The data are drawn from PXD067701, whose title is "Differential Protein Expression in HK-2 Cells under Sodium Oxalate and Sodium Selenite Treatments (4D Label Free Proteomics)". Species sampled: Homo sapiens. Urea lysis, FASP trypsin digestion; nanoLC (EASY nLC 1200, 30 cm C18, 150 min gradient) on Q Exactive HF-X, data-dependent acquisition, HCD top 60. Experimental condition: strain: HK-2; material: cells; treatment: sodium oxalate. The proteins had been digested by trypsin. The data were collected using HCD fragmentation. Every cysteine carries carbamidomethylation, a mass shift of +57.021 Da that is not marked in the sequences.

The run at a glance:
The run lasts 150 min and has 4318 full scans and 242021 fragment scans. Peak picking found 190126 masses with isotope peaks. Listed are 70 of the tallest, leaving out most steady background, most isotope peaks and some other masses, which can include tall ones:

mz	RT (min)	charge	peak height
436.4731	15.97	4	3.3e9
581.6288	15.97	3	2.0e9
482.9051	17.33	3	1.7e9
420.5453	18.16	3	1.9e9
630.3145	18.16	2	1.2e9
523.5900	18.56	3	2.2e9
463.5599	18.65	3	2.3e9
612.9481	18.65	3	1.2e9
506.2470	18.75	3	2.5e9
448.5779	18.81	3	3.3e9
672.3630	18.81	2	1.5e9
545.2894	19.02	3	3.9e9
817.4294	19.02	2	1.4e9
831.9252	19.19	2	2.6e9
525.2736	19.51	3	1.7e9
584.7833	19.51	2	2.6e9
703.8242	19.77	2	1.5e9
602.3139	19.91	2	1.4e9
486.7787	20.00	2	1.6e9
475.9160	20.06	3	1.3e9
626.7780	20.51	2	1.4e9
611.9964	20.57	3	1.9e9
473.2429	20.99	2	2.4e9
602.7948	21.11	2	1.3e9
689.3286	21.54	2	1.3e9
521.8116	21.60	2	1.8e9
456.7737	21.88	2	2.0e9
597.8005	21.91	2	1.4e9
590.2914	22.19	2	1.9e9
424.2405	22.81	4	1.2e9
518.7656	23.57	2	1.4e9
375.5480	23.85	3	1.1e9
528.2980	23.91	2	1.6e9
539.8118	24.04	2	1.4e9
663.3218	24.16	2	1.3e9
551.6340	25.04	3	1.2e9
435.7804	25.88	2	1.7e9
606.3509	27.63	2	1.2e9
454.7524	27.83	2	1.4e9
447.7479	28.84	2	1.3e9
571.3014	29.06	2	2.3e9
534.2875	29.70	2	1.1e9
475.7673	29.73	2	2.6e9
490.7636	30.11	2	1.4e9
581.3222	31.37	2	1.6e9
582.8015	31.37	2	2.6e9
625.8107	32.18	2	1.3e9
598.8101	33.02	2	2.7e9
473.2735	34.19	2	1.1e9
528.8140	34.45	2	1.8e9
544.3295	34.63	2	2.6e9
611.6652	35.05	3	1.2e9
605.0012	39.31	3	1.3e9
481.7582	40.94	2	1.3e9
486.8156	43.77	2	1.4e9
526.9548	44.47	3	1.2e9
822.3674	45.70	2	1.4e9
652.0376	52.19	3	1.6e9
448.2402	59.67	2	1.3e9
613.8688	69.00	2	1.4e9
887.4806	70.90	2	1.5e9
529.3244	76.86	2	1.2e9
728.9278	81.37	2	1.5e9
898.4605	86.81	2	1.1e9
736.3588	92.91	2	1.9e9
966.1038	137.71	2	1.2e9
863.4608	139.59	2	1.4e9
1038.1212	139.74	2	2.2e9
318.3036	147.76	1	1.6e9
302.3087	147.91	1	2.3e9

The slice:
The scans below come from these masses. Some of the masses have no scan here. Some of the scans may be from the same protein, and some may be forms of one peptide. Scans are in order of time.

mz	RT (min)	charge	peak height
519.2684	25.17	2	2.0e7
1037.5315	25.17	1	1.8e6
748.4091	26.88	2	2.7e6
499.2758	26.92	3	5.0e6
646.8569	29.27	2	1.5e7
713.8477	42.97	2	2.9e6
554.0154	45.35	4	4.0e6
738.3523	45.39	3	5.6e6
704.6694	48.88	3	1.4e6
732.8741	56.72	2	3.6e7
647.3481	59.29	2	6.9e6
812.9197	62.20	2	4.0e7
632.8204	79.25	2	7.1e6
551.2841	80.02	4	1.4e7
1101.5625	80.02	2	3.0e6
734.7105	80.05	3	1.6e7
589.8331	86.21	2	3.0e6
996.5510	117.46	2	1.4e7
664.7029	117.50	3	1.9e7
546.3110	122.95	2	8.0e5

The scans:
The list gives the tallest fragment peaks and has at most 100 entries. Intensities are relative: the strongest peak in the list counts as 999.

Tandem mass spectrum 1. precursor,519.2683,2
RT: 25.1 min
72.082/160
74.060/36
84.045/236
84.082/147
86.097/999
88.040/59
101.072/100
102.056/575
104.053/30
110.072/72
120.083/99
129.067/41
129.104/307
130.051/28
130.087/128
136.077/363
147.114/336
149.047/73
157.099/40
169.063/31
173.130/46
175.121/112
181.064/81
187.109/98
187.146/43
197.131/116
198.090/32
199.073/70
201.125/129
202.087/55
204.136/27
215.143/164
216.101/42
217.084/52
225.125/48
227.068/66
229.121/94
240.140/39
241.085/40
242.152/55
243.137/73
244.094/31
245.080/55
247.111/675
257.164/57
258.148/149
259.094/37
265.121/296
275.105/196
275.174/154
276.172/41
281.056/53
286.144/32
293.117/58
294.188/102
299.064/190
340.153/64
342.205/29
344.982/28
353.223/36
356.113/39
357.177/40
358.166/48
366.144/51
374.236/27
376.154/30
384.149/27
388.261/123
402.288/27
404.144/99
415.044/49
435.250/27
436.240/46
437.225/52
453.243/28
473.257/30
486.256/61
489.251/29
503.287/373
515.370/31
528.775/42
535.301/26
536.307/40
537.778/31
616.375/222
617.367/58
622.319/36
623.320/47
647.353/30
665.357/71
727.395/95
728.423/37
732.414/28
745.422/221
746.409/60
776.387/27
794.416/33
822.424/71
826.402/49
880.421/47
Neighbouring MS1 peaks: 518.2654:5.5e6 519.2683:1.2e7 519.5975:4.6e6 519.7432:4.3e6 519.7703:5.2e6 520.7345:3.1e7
Putative IDs:
1. EYEIDLQK (prob. 0.99)
Source protein: Poly [ADP-ribose] polymerase 1 (PARP1, P09874)
Fragment annotation:
- 84.045: imm E-H2O
- 84.082: imm K-NH3
- 86.097: imm L/I
- 88.040: imm D
- 101.072: imm Q
- 102.056: a(1)
- 129.104: y(1)-H2O
- 130.087: y(1)-NH3
- 136.077: imm Y
- 147.114: y(1)
- 201.125: internal ID-CO
- 215.143: internal EI-CO
- 225.125: internal EI-H2O
- 229.121: internal ID
- 242.152: internal LQ
- 243.137: internal EI
- 257.164: y(2)-H2O
- 258.148: y(2)-NH3
- 265.121: a(2)
- 275.105: b(2)-H2O
- 275.174: y(2)
- 293.117: b(2)
- 340.153: internal EID-H2O
- 342.205: internal IDL
- 358.166: internal EID
- 388.261: y(3)
- 503.287: y(4)
- 616.375: y(5)
- 745.422: y(6)

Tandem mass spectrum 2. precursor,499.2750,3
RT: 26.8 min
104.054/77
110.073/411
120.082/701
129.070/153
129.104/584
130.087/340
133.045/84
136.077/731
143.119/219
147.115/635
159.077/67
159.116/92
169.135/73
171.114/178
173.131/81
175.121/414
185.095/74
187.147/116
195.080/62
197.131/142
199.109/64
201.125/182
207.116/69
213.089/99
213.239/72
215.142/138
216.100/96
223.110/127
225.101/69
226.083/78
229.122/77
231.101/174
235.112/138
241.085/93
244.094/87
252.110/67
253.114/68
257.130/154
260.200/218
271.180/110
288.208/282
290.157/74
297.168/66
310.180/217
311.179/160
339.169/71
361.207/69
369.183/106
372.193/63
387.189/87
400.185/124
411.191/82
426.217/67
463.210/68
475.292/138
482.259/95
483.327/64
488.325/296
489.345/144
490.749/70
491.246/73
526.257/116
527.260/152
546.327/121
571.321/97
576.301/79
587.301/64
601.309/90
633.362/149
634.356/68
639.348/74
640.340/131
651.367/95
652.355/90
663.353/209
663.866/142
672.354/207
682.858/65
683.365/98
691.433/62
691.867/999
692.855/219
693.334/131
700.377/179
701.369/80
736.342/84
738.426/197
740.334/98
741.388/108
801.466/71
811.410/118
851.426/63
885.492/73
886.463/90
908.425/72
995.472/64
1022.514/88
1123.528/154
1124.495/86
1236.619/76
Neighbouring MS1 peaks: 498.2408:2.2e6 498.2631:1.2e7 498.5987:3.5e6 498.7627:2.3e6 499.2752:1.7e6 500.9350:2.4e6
Putative IDs:
1. LGFRPEYSASQLK (prob. 0.99)
Source protein: Poly [ADP-ribose] polymerase 1 (PARP1, P09874)
Fragment annotation:
- 120.082: imm F
- 129.104: y(1)-H2O
- 130.087: y(1)-NH3
- 136.077: imm Y
- 143.119: a(2)
- 147.115: y(1)
- 171.114: b(2)
- 260.200: y(2)
- 475.292: y(4)
- 546.327: y(5)
- 633.362: y(6)
- 663.353: y(11)(2+)
- 682.858: y(12)-H2O(2+)
- 683.365: b(6)-NH3
- 691.867: y(12)(2+)
- 700.377: b(6)
- 1022.514: y(9)
- 1236.619: b(11)

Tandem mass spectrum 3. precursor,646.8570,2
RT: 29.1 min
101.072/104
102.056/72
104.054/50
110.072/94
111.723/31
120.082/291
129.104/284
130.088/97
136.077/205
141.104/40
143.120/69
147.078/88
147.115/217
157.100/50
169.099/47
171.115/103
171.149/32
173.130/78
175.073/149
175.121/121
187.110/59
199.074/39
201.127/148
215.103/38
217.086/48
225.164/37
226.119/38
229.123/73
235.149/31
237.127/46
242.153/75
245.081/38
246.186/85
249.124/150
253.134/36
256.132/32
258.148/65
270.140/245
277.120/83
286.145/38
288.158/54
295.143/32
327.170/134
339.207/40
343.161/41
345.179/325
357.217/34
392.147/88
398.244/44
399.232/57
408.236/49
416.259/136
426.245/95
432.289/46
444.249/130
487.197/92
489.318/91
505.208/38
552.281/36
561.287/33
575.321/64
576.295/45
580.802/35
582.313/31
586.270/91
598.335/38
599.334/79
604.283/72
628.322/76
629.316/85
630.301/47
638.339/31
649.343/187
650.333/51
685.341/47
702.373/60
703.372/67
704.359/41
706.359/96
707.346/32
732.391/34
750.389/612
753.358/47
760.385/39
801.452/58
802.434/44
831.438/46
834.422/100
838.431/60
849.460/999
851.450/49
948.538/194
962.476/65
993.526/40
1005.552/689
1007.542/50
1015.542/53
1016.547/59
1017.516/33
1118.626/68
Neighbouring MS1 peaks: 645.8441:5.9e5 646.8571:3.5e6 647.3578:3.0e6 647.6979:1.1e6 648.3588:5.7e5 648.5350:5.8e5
Putative IDs:
1. SSLGVVTCGSVVK (prob. 0.99)
Source protein: Stromal cell-derived factor 2 (SDF2, Q99470)
Fragment annotation:
- 129.104: y(1)-H2O
- 130.088: y(1)-NH3
- 143.120: internal LG-CO
- 147.078: a(2)
- 147.115: y(1)
- 157.100: internal GV
- 169.099: internal SV-H2O
- 171.115: internal LG
- 173.130: internal SL-CO
- 175.073: b(2)
- 187.110: internal SV
- 201.127: internal SL
- 246.186: y(2)
- 258.148: internal SLG
- 288.158: b(3)
- 327.170: b(4)-H2O
- 345.179: b(4)
- 357.217: internal SLGV
- 416.259: a(5)
- 426.245: b(5)-H2O
- 432.289: y(4)
- 444.249: b(5)
- 489.318: y(5)
- 638.339: precursor-NH3(2+)
- 649.343: y(6)
- 732.391: y(7)-H2O
- 750.389: y(7)
- 831.438: y(8)-H2O
- 849.460: y(8)
- 948.538: y(9)
- 1005.552: y(10)
- 1118.626: y(11)

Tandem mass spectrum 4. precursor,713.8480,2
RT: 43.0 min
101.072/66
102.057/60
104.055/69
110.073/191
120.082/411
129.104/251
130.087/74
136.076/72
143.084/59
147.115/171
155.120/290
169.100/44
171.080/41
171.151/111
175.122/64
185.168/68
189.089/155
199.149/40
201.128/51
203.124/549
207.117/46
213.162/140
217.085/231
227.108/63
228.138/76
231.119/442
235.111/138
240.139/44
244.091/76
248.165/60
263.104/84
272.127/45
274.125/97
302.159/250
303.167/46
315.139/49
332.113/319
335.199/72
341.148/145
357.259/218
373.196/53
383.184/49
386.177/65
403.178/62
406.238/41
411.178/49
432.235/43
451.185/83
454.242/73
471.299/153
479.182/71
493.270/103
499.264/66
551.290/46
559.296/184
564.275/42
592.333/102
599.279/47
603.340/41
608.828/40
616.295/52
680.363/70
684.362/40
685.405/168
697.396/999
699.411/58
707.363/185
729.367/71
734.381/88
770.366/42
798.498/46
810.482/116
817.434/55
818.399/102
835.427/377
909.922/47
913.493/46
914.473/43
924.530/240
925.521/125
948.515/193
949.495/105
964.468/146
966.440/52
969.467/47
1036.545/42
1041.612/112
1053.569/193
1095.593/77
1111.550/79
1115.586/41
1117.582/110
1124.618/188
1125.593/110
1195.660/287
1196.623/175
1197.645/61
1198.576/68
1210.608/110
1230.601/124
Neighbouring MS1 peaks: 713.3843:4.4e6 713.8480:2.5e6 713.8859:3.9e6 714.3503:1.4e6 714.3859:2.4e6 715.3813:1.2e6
Putative IDs:
1. SEDFLQDVSASTK (prob. 0.99)
Source protein: Poly [ADP-ribose] polymerase 1 (PARP1, P09874)
Fragment annotation:
- 101.072: imm Q
- 102.057: imm E
- 120.082: imm F
- 129.104: y(1)-H2O
- 130.087: y(1)-NH3
- 147.115: y(1)
- 189.089: a(2)
- 217.085: b(2)
- 248.165: y(2)
- 332.113: b(3)
- 335.199: y(3)
- 406.238: y(4)
- 451.185: a(4)
- 479.182: b(4)
- 493.270: y(5)
- 592.333: y(6)
- 707.363: y(7)
- 818.399: y(8)-NH3
- 835.427: y(8)
- 948.515: y(9)
- 1095.593: y(10)
- 1210.608: y(11)

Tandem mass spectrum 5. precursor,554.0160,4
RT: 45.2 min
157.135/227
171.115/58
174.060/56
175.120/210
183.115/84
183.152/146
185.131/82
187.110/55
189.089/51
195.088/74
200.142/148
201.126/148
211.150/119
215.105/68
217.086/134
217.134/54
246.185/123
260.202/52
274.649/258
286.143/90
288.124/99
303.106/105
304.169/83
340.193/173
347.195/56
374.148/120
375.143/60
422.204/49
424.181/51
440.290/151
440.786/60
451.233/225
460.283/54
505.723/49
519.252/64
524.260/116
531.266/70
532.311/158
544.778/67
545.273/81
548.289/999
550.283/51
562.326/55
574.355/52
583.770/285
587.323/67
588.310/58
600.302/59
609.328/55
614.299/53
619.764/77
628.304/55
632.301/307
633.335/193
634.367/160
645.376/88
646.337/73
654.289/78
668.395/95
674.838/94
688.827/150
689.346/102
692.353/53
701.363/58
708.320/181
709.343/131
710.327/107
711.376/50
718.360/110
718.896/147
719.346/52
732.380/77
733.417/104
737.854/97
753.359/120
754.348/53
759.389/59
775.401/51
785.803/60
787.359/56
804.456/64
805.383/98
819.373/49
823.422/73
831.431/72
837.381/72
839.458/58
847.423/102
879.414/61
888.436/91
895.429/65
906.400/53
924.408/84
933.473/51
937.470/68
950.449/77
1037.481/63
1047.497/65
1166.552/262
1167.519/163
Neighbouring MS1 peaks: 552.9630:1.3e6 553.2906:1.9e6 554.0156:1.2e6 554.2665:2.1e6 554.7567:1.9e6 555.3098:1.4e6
Putative IDs:
1. TDAFSQHHLEPLECPFER (prob. 0.99)
Source protein: Paired box protein Pax-8 (PAX8, Q06710)
Fragment annotation:
- 175.120: y(1)
- 189.089: a(2)
- 217.086: b(2)
- 274.649: y(4)(2+)
- 288.124: b(3)
- 304.169: y(2)
- 340.193: internal LEP
- 451.233: y(3)
- 519.252: b(9)(2+)
- 524.260: y(8)(2+)
- 531.266: y(4)-NH3
- 548.289: y(4)
- 583.770: b(10)(2+)
- 632.301: b(11)(2+)
- 688.827: b(12)(2+)
- 708.320: y(5)
- 753.359: b(13)(2+)
- 787.359: b(7)
- 906.400: b(8)-H2O
- 924.408: b(8)
- 950.449: y(7)
- 1037.481: b(9)
- 1047.497: y(8)
- 1166.552: b(10)

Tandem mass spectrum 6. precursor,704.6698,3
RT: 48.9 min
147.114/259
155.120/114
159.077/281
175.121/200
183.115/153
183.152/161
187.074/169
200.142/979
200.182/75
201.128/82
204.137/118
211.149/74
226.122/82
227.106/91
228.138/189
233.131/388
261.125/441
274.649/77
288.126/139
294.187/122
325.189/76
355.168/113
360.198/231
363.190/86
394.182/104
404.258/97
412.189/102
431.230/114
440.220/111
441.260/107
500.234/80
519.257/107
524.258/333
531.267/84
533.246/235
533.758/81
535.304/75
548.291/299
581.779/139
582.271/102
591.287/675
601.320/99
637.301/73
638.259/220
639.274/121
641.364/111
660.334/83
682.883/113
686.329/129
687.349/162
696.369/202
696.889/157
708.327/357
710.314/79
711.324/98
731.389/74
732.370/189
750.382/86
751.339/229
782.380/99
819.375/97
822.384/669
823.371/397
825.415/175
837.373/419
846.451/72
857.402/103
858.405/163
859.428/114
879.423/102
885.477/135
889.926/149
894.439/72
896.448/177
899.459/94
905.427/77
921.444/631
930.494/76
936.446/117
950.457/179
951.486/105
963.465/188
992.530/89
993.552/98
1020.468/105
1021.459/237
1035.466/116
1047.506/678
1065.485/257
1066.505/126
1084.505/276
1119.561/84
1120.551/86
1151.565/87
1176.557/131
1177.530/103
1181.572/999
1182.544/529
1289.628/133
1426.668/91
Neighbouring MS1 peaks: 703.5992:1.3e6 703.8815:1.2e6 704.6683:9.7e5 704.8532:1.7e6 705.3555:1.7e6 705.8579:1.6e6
Relative to scan 5, the neutral mass is about 101.05 Da lighter. Recurring here: that scan's y(1), y(4), y(4)(2+), y(5), y(7), y(8) and y(8)(2+). Moved by the same mass, divided by the ion's charge: that scan's b(3) to 187.074 (b(2) here), b(8) to 823.371 (b(7) here), b(9) to 936.446 (b(8) here), b(10) to 1065.485 (b(9) here), b(10)(2+) to 533.246 (b(9)(2+) here).
Putative IDs:
1. DAFSQHHLEPLECPFER (prob. 0.99)
Source protein: Paired box protein Pax-8 (PAX8, Q06710)
Fragment annotation:
- 159.077: a(2)
- 175.121: y(1)
- 187.074: b(2)
- 226.122: y(3)(2+)
- 274.649: y(4)(2+)
- 412.189: b(7)(2+)
- 500.234: internal FSQH
- 524.258: y(8)(2+)
- 531.267: y(4)-NH3
- 533.246: b(9)(2+)
- 548.291: y(4)
- 581.779: b(10)(2+)
- 708.327: y(5)
- 782.380: y(12)(2+)
- 822.384: b(14)-H2O(2+)
- 823.371: b(7)
- 837.373: y(6)
- 889.926: y(14)(2+)
- 936.446: b(8)
- 950.457: y(7)
- 963.465: y(15)(2+)
- 1047.506: y(8)
- 1065.485: b(9)
- 1176.557: y(9)
- 1289.628: y(10)
- 1426.668: y(11)

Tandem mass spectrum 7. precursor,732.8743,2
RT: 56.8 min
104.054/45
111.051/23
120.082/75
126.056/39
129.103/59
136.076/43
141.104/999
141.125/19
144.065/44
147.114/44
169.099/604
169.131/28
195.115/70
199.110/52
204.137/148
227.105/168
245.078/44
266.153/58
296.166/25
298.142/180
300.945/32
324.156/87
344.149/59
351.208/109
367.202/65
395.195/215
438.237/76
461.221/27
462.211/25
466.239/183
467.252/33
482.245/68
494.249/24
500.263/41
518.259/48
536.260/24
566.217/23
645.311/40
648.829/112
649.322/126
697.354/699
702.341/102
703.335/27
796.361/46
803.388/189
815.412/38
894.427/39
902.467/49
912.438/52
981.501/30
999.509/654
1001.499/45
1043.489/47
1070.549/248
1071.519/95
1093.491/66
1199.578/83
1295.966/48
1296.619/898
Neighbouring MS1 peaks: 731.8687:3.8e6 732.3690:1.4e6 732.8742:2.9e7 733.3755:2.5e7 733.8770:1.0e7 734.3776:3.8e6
Putative IDs:
1. APPEAPVTGYMFGK (prob. 0.99)
Source protein: Poly [ADP-ribose] polymerase 1 (PARP1, P09874)
Fragment annotation:
- 104.054: imm M
- 120.082: imm F
- 129.103: y(1)-H2O
- 136.076: imm Y
- 141.104: a(2)
- 147.114: y(1)
- 169.099: b(2)
- 195.115: internal PP
- 199.110: internal PE-CO
- 204.137: y(2)
- 227.105: internal PE
- 266.153: b(3)
- 298.142: internal PEA
- 351.208: y(3)
- 367.202: a(4)
- 395.195: b(4)
- 438.237: a(5)
- 466.239: b(5)
- 482.245: y(4)
- 500.263: y(9)(2+)
- 645.311: y(5)
- 648.829: y(12)(2+)
- 697.354: y(13)(2+)
- 702.341: y(6)
- 803.388: y(7)
- 902.467: y(8)
- 981.501: y(9)-H2O
- 999.509: y(9)
- 1070.549: y(10)
- 1199.578: y(11)
- 1296.619: y(12)

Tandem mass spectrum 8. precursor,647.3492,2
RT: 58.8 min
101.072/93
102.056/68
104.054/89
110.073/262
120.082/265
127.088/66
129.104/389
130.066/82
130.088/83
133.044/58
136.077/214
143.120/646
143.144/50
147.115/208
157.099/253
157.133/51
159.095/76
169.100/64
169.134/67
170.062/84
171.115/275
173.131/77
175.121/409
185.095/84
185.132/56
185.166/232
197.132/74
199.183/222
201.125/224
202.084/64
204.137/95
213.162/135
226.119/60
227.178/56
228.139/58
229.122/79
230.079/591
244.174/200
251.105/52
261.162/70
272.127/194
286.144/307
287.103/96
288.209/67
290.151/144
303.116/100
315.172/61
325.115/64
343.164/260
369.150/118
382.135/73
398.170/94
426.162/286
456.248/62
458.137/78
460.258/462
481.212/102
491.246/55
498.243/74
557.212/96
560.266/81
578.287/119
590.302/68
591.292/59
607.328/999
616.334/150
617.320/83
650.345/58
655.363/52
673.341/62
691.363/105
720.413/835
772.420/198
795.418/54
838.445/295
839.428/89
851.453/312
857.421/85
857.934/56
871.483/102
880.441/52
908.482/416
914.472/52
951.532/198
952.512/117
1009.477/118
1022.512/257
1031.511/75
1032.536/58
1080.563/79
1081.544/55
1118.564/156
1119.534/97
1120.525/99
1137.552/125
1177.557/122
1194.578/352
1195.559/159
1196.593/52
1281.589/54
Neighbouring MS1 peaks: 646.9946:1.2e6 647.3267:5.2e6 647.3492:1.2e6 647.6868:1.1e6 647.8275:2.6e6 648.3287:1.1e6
Putative IDs:
1. DNIIFLSDQTK (prob. 0.99)
Source protein: Single-stranded DNA-binding protein, mitochondrial (SSBP1, Q04837)
Fragment annotation:
- 101.072: imm Q
- 120.082: imm F
- 129.104: y(1)-H2O
- 130.088: y(1)-NH3
- 147.115: y(1)
- 202.084: a(2)
- 230.079: b(2)
- 315.172: a(3)
- 343.164: b(3)
- 456.248: b(4)
- 491.246: y(4)
- 560.266: y(5)-H2O
- 578.287: y(5)
- 673.341: y(6)-H2O
- 691.363: y(6)
- 838.445: y(7)
- 951.532: y(8)

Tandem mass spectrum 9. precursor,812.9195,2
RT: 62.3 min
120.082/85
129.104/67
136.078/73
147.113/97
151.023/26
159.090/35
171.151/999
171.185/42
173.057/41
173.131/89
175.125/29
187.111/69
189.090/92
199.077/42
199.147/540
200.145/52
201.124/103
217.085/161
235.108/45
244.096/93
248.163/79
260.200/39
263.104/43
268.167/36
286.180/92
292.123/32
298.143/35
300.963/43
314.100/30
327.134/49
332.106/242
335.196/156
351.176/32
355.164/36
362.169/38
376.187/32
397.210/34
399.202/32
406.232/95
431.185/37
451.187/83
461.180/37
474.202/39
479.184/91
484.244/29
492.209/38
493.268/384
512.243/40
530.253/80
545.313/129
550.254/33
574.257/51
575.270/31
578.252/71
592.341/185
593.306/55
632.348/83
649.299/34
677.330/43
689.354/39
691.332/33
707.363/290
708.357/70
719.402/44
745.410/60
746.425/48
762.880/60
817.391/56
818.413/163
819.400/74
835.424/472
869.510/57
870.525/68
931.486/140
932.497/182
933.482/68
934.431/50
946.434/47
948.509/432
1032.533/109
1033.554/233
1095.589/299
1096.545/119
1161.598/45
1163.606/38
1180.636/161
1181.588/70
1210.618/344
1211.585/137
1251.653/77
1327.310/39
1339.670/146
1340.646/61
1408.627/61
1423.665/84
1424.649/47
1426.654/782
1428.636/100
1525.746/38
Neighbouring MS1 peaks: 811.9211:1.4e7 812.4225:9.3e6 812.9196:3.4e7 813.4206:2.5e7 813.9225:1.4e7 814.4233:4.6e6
Relative to scan 4, the neutral mass is about 198.14 Da heavier. Shared peaks include that scan's y(4), y(5), y(6), y(7), y(8), y(9), y(10) and y(11). Shifted by that mass: that scan's b(3) to 530.253 (b(5) here), b(4) to 677.330 (b(6) here).
Putative IDs:
1. VVSEDFLQDVSASTK (prob. 0.99)
Source protein: Poly [ADP-ribose] polymerase 1 (PARP1, P09874)
Fragment annotation:
- 120.082: imm F
- 129.104: y(1)-H2O
- 147.113: y(1)
- 171.151: a(2)
- 187.111: internal VS
- 189.090: internal ST
- 199.147: b(2)
- 217.085: internal SE
- 235.108: internal DF-CO
- 244.096: internal QD
- 248.163: y(2)
- 263.104: internal DF
- 268.167: b(3)-H2O
- 286.180: b(3)
- 335.196: y(3)
- 397.210: b(4)-H2O
- 406.232: y(4)
- 431.185: internal VSED
- 479.184: internal SEDF
- 493.268: y(5)
- 512.243: b(5)-H2O
- 530.253: b(5)
- 592.341: y(6)
- 677.330: b(6)
- 689.354: y(7)-H2O
- 707.363: y(7)
- 818.413: y(8)-NH3
- 835.424: y(8)
- 931.486: y(9)-NH3
- 948.509: y(9)
- 1095.589: y(10)
- 1210.618: y(11)
- 1339.670: y(12)
- 1426.654: y(13)
- 1525.746: y(14)

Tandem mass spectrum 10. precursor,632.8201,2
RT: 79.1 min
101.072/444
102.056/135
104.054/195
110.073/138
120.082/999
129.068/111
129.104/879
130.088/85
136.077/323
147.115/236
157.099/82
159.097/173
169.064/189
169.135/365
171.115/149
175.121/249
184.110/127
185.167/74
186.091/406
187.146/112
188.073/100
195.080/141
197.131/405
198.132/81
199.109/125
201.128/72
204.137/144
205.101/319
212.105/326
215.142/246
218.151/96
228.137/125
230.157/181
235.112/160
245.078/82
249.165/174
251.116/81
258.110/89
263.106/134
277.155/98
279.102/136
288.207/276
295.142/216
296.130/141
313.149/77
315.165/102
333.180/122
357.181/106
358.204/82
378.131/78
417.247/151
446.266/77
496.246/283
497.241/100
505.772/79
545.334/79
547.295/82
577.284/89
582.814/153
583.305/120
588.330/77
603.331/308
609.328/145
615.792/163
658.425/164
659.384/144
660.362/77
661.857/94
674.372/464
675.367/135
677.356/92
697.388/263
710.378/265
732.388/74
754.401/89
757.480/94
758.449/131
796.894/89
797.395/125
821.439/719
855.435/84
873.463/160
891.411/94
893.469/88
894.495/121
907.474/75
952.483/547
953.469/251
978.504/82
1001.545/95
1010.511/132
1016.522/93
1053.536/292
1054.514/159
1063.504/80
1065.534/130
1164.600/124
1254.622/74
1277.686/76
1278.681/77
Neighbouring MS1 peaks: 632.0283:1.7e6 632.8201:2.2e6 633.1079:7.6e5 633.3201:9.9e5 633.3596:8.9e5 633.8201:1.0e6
Putative IDs:
1. NPTMFAWEIR (prob. 0.99)
Source protein: Paired box protein Pax-8 (PAX8, Q06710) (or a close relative)
Fragment annotation:
- 102.056: imm E
- 104.054: imm M
- 120.082: imm F
- 175.121: y(1)
- 184.110: a(2)
- 195.080: b(2)-NH3
- 212.105: b(2)
- 288.207: y(2)
- 295.142: b(3)-H2O
- 296.130: b(3)-NH3
- 313.149: b(3)
- 417.247: y(3)
- 603.331: y(4)
- 674.372: y(5)
- 821.439: y(6)
- 952.483: y(7)
- 1053.536: y(8)

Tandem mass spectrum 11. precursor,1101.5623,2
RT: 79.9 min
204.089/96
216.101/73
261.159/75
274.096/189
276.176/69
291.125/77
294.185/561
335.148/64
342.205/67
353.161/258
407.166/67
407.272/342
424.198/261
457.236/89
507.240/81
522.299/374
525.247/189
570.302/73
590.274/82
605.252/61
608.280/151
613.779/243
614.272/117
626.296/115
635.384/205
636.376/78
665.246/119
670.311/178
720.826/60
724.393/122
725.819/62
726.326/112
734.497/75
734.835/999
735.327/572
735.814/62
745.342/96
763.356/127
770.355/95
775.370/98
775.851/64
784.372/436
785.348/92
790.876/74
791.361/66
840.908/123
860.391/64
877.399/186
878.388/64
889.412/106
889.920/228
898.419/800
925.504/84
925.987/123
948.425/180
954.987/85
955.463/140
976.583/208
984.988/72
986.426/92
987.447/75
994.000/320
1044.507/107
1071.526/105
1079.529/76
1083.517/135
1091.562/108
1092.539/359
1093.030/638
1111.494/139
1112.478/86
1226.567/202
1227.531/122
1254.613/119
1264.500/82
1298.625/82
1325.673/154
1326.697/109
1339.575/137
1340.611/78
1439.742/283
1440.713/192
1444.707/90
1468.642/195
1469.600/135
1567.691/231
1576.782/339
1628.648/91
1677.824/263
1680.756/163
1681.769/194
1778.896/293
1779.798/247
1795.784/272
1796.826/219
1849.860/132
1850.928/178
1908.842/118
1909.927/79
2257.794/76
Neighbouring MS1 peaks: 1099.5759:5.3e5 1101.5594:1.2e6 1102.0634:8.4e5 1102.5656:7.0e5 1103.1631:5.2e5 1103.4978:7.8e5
Putative IDs:
1. NTHATTHNAYDLEVIDIFK (prob. 0.99)
Source protein: Poly [ADP-ribose] polymerase 1 (PARP1, P09874)
Fragment annotation:
- 216.101: b(2)
- 276.176: y(2)-H2O
- 294.185: y(2)
- 335.148: b(3)-H2O
- 342.205: internal LEV
- 353.161: b(3)
- 407.166: b(4)-NH3
- 407.272: y(3)
- 424.198: b(4)
- 457.236: internal DLEV
- 507.240: b(5)-H2O
- 522.299: y(4)
- 525.247: b(5)
- 605.252: b(11)-NH3(2+)
- 608.280: b(6)-H2O
- 613.779: b(11)(2+)
- 626.296: b(6)
- 635.384: y(5)
- 670.311: b(12)(2+)
- 725.819: b(13)-H2O(2+)
- 726.326: b(13)-NH3(2+)
- 734.835: b(13)(2+)
- 745.342: b(7)-H2O
- 763.356: b(7)
- 775.370: b(14)-H2O(2+)
- 775.851: b(14)-NH3(2+)
- 784.372: b(14)(2+)
- 840.908: b(15)(2+)
- 877.399: b(8)
- 889.412: b(16)-H2O(2+)
- 889.920: b(16)-NH3(2+)
- 898.419: b(16)(2+)
- 948.425: b(9)
- 976.583: y(8)
- 984.988: y(17)-H2O(2+)
- 994.000: y(17)(2+)
- 1044.507: y(18)(2+)
- 1092.539: precursor-H2O(2+)
- 1093.030: precursor-NH3(2+)
- 1111.494: b(10)
- 1325.673: y(11)
- 1439.742: y(12)
- 1468.642: b(13)
- 1567.691: b(14)
- 1576.782: y(13)
- 1677.824: y(14)
- 1778.896: y(15)

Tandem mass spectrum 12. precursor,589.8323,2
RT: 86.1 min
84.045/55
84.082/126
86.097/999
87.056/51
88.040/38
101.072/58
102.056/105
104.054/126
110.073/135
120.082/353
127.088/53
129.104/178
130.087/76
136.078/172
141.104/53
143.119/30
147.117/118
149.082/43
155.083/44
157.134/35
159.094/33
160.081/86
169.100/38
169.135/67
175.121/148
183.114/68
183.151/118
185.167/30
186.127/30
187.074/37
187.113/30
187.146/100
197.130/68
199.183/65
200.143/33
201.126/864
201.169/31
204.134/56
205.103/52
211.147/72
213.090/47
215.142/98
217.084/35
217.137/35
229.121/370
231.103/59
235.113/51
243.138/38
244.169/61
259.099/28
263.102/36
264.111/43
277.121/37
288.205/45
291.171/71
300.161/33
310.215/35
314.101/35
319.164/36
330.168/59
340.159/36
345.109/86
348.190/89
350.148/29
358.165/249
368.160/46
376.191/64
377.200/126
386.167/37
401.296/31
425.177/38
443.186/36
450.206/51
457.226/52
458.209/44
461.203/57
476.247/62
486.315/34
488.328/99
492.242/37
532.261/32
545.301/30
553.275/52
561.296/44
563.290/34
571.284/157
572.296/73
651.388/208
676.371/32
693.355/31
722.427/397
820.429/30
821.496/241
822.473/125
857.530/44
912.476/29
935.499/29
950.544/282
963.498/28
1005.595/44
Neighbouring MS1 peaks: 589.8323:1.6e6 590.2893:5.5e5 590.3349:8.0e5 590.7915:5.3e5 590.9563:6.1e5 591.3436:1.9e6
Putative IDs:
1. DIEVAYSLLR (prob. 0.99)
Source protein: Poly [ADP-ribose] polymerase 1 (PARP1, P09874)
Fragment annotation:
- 84.045: imm E-H2O
- 86.097: imm L/I
- 88.040: a(1)
- 102.056: imm E
- 136.078: imm Y
- 175.121: y(1)
- 201.126: a(2)
- 215.142: internal IE-CO
- 229.121: b(2)
- 243.138: internal IE
- 288.205: y(2)
- 300.161: internal EVA
- 330.168: a(3)
- 340.159: b(3)-H2O
- 358.165: b(3)
- 401.296: y(3)
- 457.226: b(4)
- 488.328: y(4)
- 651.388: y(5)
- 722.427: y(6)
- 821.496: y(7)
- 950.544: y(8)

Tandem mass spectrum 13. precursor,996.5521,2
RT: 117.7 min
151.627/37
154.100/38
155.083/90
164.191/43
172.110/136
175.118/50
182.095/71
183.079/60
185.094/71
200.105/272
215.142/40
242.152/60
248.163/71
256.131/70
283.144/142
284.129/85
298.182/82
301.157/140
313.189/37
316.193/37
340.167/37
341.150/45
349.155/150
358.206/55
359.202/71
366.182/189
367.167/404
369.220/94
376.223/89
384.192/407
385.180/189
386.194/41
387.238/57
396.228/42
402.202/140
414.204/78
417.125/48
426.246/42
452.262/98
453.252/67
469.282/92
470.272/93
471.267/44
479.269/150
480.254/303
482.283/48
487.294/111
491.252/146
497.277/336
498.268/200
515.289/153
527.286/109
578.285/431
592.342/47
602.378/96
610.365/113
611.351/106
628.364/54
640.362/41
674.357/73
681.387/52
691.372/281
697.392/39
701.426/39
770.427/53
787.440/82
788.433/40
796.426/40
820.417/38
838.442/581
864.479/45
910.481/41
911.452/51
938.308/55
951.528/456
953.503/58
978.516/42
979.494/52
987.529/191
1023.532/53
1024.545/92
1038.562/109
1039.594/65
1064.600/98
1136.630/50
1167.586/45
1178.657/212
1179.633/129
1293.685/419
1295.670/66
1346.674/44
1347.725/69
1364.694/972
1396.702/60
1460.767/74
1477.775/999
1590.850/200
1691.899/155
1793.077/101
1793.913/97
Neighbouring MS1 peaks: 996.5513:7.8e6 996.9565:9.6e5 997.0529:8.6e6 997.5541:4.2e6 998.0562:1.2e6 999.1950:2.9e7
Relative to scan 8, the neutral mass is about 698.41 Da heavier. Shared peaks include that scan's y(4), y(5), y(6), y(7) and y(8).
Putative IDs:
1. QATTIIADNIIFLSDQTK (prob. 0.99)
Source protein: Single-stranded DNA-binding protein, mitochondrial (SSBP1, Q04837)
Fragment annotation:
- 172.110: a(2)
- 182.095: b(2)-H2O
- 183.079: b(2)-NH3
- 200.105: b(2)
- 215.142: internal TI
- 248.163: y(2)
- 283.144: b(3)-H2O
- 284.129: b(3)-NH3
- 301.157: b(3)
- 359.202: y(3)-NH3
- 376.223: y(3)
- 384.192: b(4)-H2O
- 385.180: b(4)-NH3
- 402.202: b(4)
- 414.204: internal IADN
- 487.294: a(5)
- 491.252: y(4)
- 497.277: b(5)-H2O
- 515.289: b(5)
- 578.285: y(5)
- 610.365: b(6)-H2O
- 611.351: b(6)-NH3
- 674.357: y(12)-NH3(2+)
- 691.372: y(6)
- 787.440: y(14)-NH3(2+)
- 796.426: b(8)-H2O
- 838.442: y(7)
- 910.481: b(9)-H2O
- 911.452: b(9)-NH3
- 951.528: y(8)
- 1024.545: b(10)-NH3
- 1064.600: y(9)
- 1178.657: y(10)
- 1293.685: y(11)
- 1460.767: y(13)-NH3

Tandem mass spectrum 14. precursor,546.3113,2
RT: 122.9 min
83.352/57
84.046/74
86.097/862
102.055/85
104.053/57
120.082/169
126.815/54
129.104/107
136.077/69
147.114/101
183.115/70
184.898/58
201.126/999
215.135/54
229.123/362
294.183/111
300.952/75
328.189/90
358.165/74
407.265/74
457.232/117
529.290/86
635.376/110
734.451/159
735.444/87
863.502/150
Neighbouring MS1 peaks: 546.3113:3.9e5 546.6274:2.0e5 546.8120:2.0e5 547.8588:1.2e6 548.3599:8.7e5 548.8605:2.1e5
Compared with scan 11, the neutral mass is about 1110.50 Da lighter. Recurring here: that scan's y(2), y(3) and y(5).
Putative IDs:
1. DLEVIDIFK (prob. 0.99)
Source protein: Poly [ADP-ribose] polymerase 1 (PARP1, P09874)
Fragment annotation:
- 84.046: imm E-H2O
- 86.097: imm L/I
- 102.055: imm E
- 120.082: imm F
- 129.104: y(1)-H2O
- 147.114: y(1)
- 201.126: a(2)
- 229.123: b(2)
- 294.183: y(2)
- 328.189: internal VID
- 358.165: b(3)
- 407.265: y(3)
- 457.232: b(4)
- 635.376: y(5)
- 734.451: y(6)
- 863.502: y(7)

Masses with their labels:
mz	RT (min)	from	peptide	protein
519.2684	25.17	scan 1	EYEIDLQK	PARP1
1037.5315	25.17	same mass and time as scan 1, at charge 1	EYEIDLQK	PARP1
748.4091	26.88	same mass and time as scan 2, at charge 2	LGFRPEYSASQLK	PARP1
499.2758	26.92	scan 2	LGFRPEYSASQLK	PARP1
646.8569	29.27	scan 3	SSLGVVTCGSVVK	SDF2
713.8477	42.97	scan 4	SEDFLQDVSASTK	PARP1
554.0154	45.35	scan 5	TDAFSQHHLEPLECPFER	PAX8
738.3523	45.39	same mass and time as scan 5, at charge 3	TDAFSQHHLEPLECPFER	PAX8
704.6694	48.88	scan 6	DAFSQHHLEPLECPFER	PAX8
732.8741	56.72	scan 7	APPEAPVTGYMFGK	PARP1
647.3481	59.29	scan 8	DNIIFLSDQTK	SSBP1
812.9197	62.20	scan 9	VVSEDFLQDVSASTK	PARP1
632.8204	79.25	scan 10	NPTMFAWEIR	PAX8 (or a close relative)
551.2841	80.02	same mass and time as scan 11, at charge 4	NTHATTHNAYDLEVIDIFK	PARP1
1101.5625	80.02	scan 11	NTHATTHNAYDLEVIDIFK	PARP1
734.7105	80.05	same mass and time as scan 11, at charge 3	NTHATTHNAYDLEVIDIFK	PARP1
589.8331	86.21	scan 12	DIEVAYSLLR	PARP1
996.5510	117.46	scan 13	QATTIIADNIIFLSDQTK	SSBP1
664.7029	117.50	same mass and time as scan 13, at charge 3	QATTIIADNIIFLSDQTK	SSBP1
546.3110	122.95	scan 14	DLEVIDIFK	PARP1

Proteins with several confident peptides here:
- Scans 1, 2, 4, 7, 9, 11, 12 and 14: 8 peptides of Poly [ADP-ribose] polymerase 1 (PARP1, P09874). These scans cover residues 170-182, 453-467, 688-695, 770-779, 820-838 and 880-893 of its 1014 residues.
- Scans 5, 6 and 10: 3 peptides of Paired box protein Pax-8 (PAX8, Q06710). These scans cover residues 99-108 and 225-242 of its 450 residues. 1 of the peptides could also come from a close relative.
- Scans 8 and 13: 2 peptides of Single-stranded DNA-binding protein, mitochondrial (SSBP1, Q04837). These scans cover residues 128-145 of its 148 residues.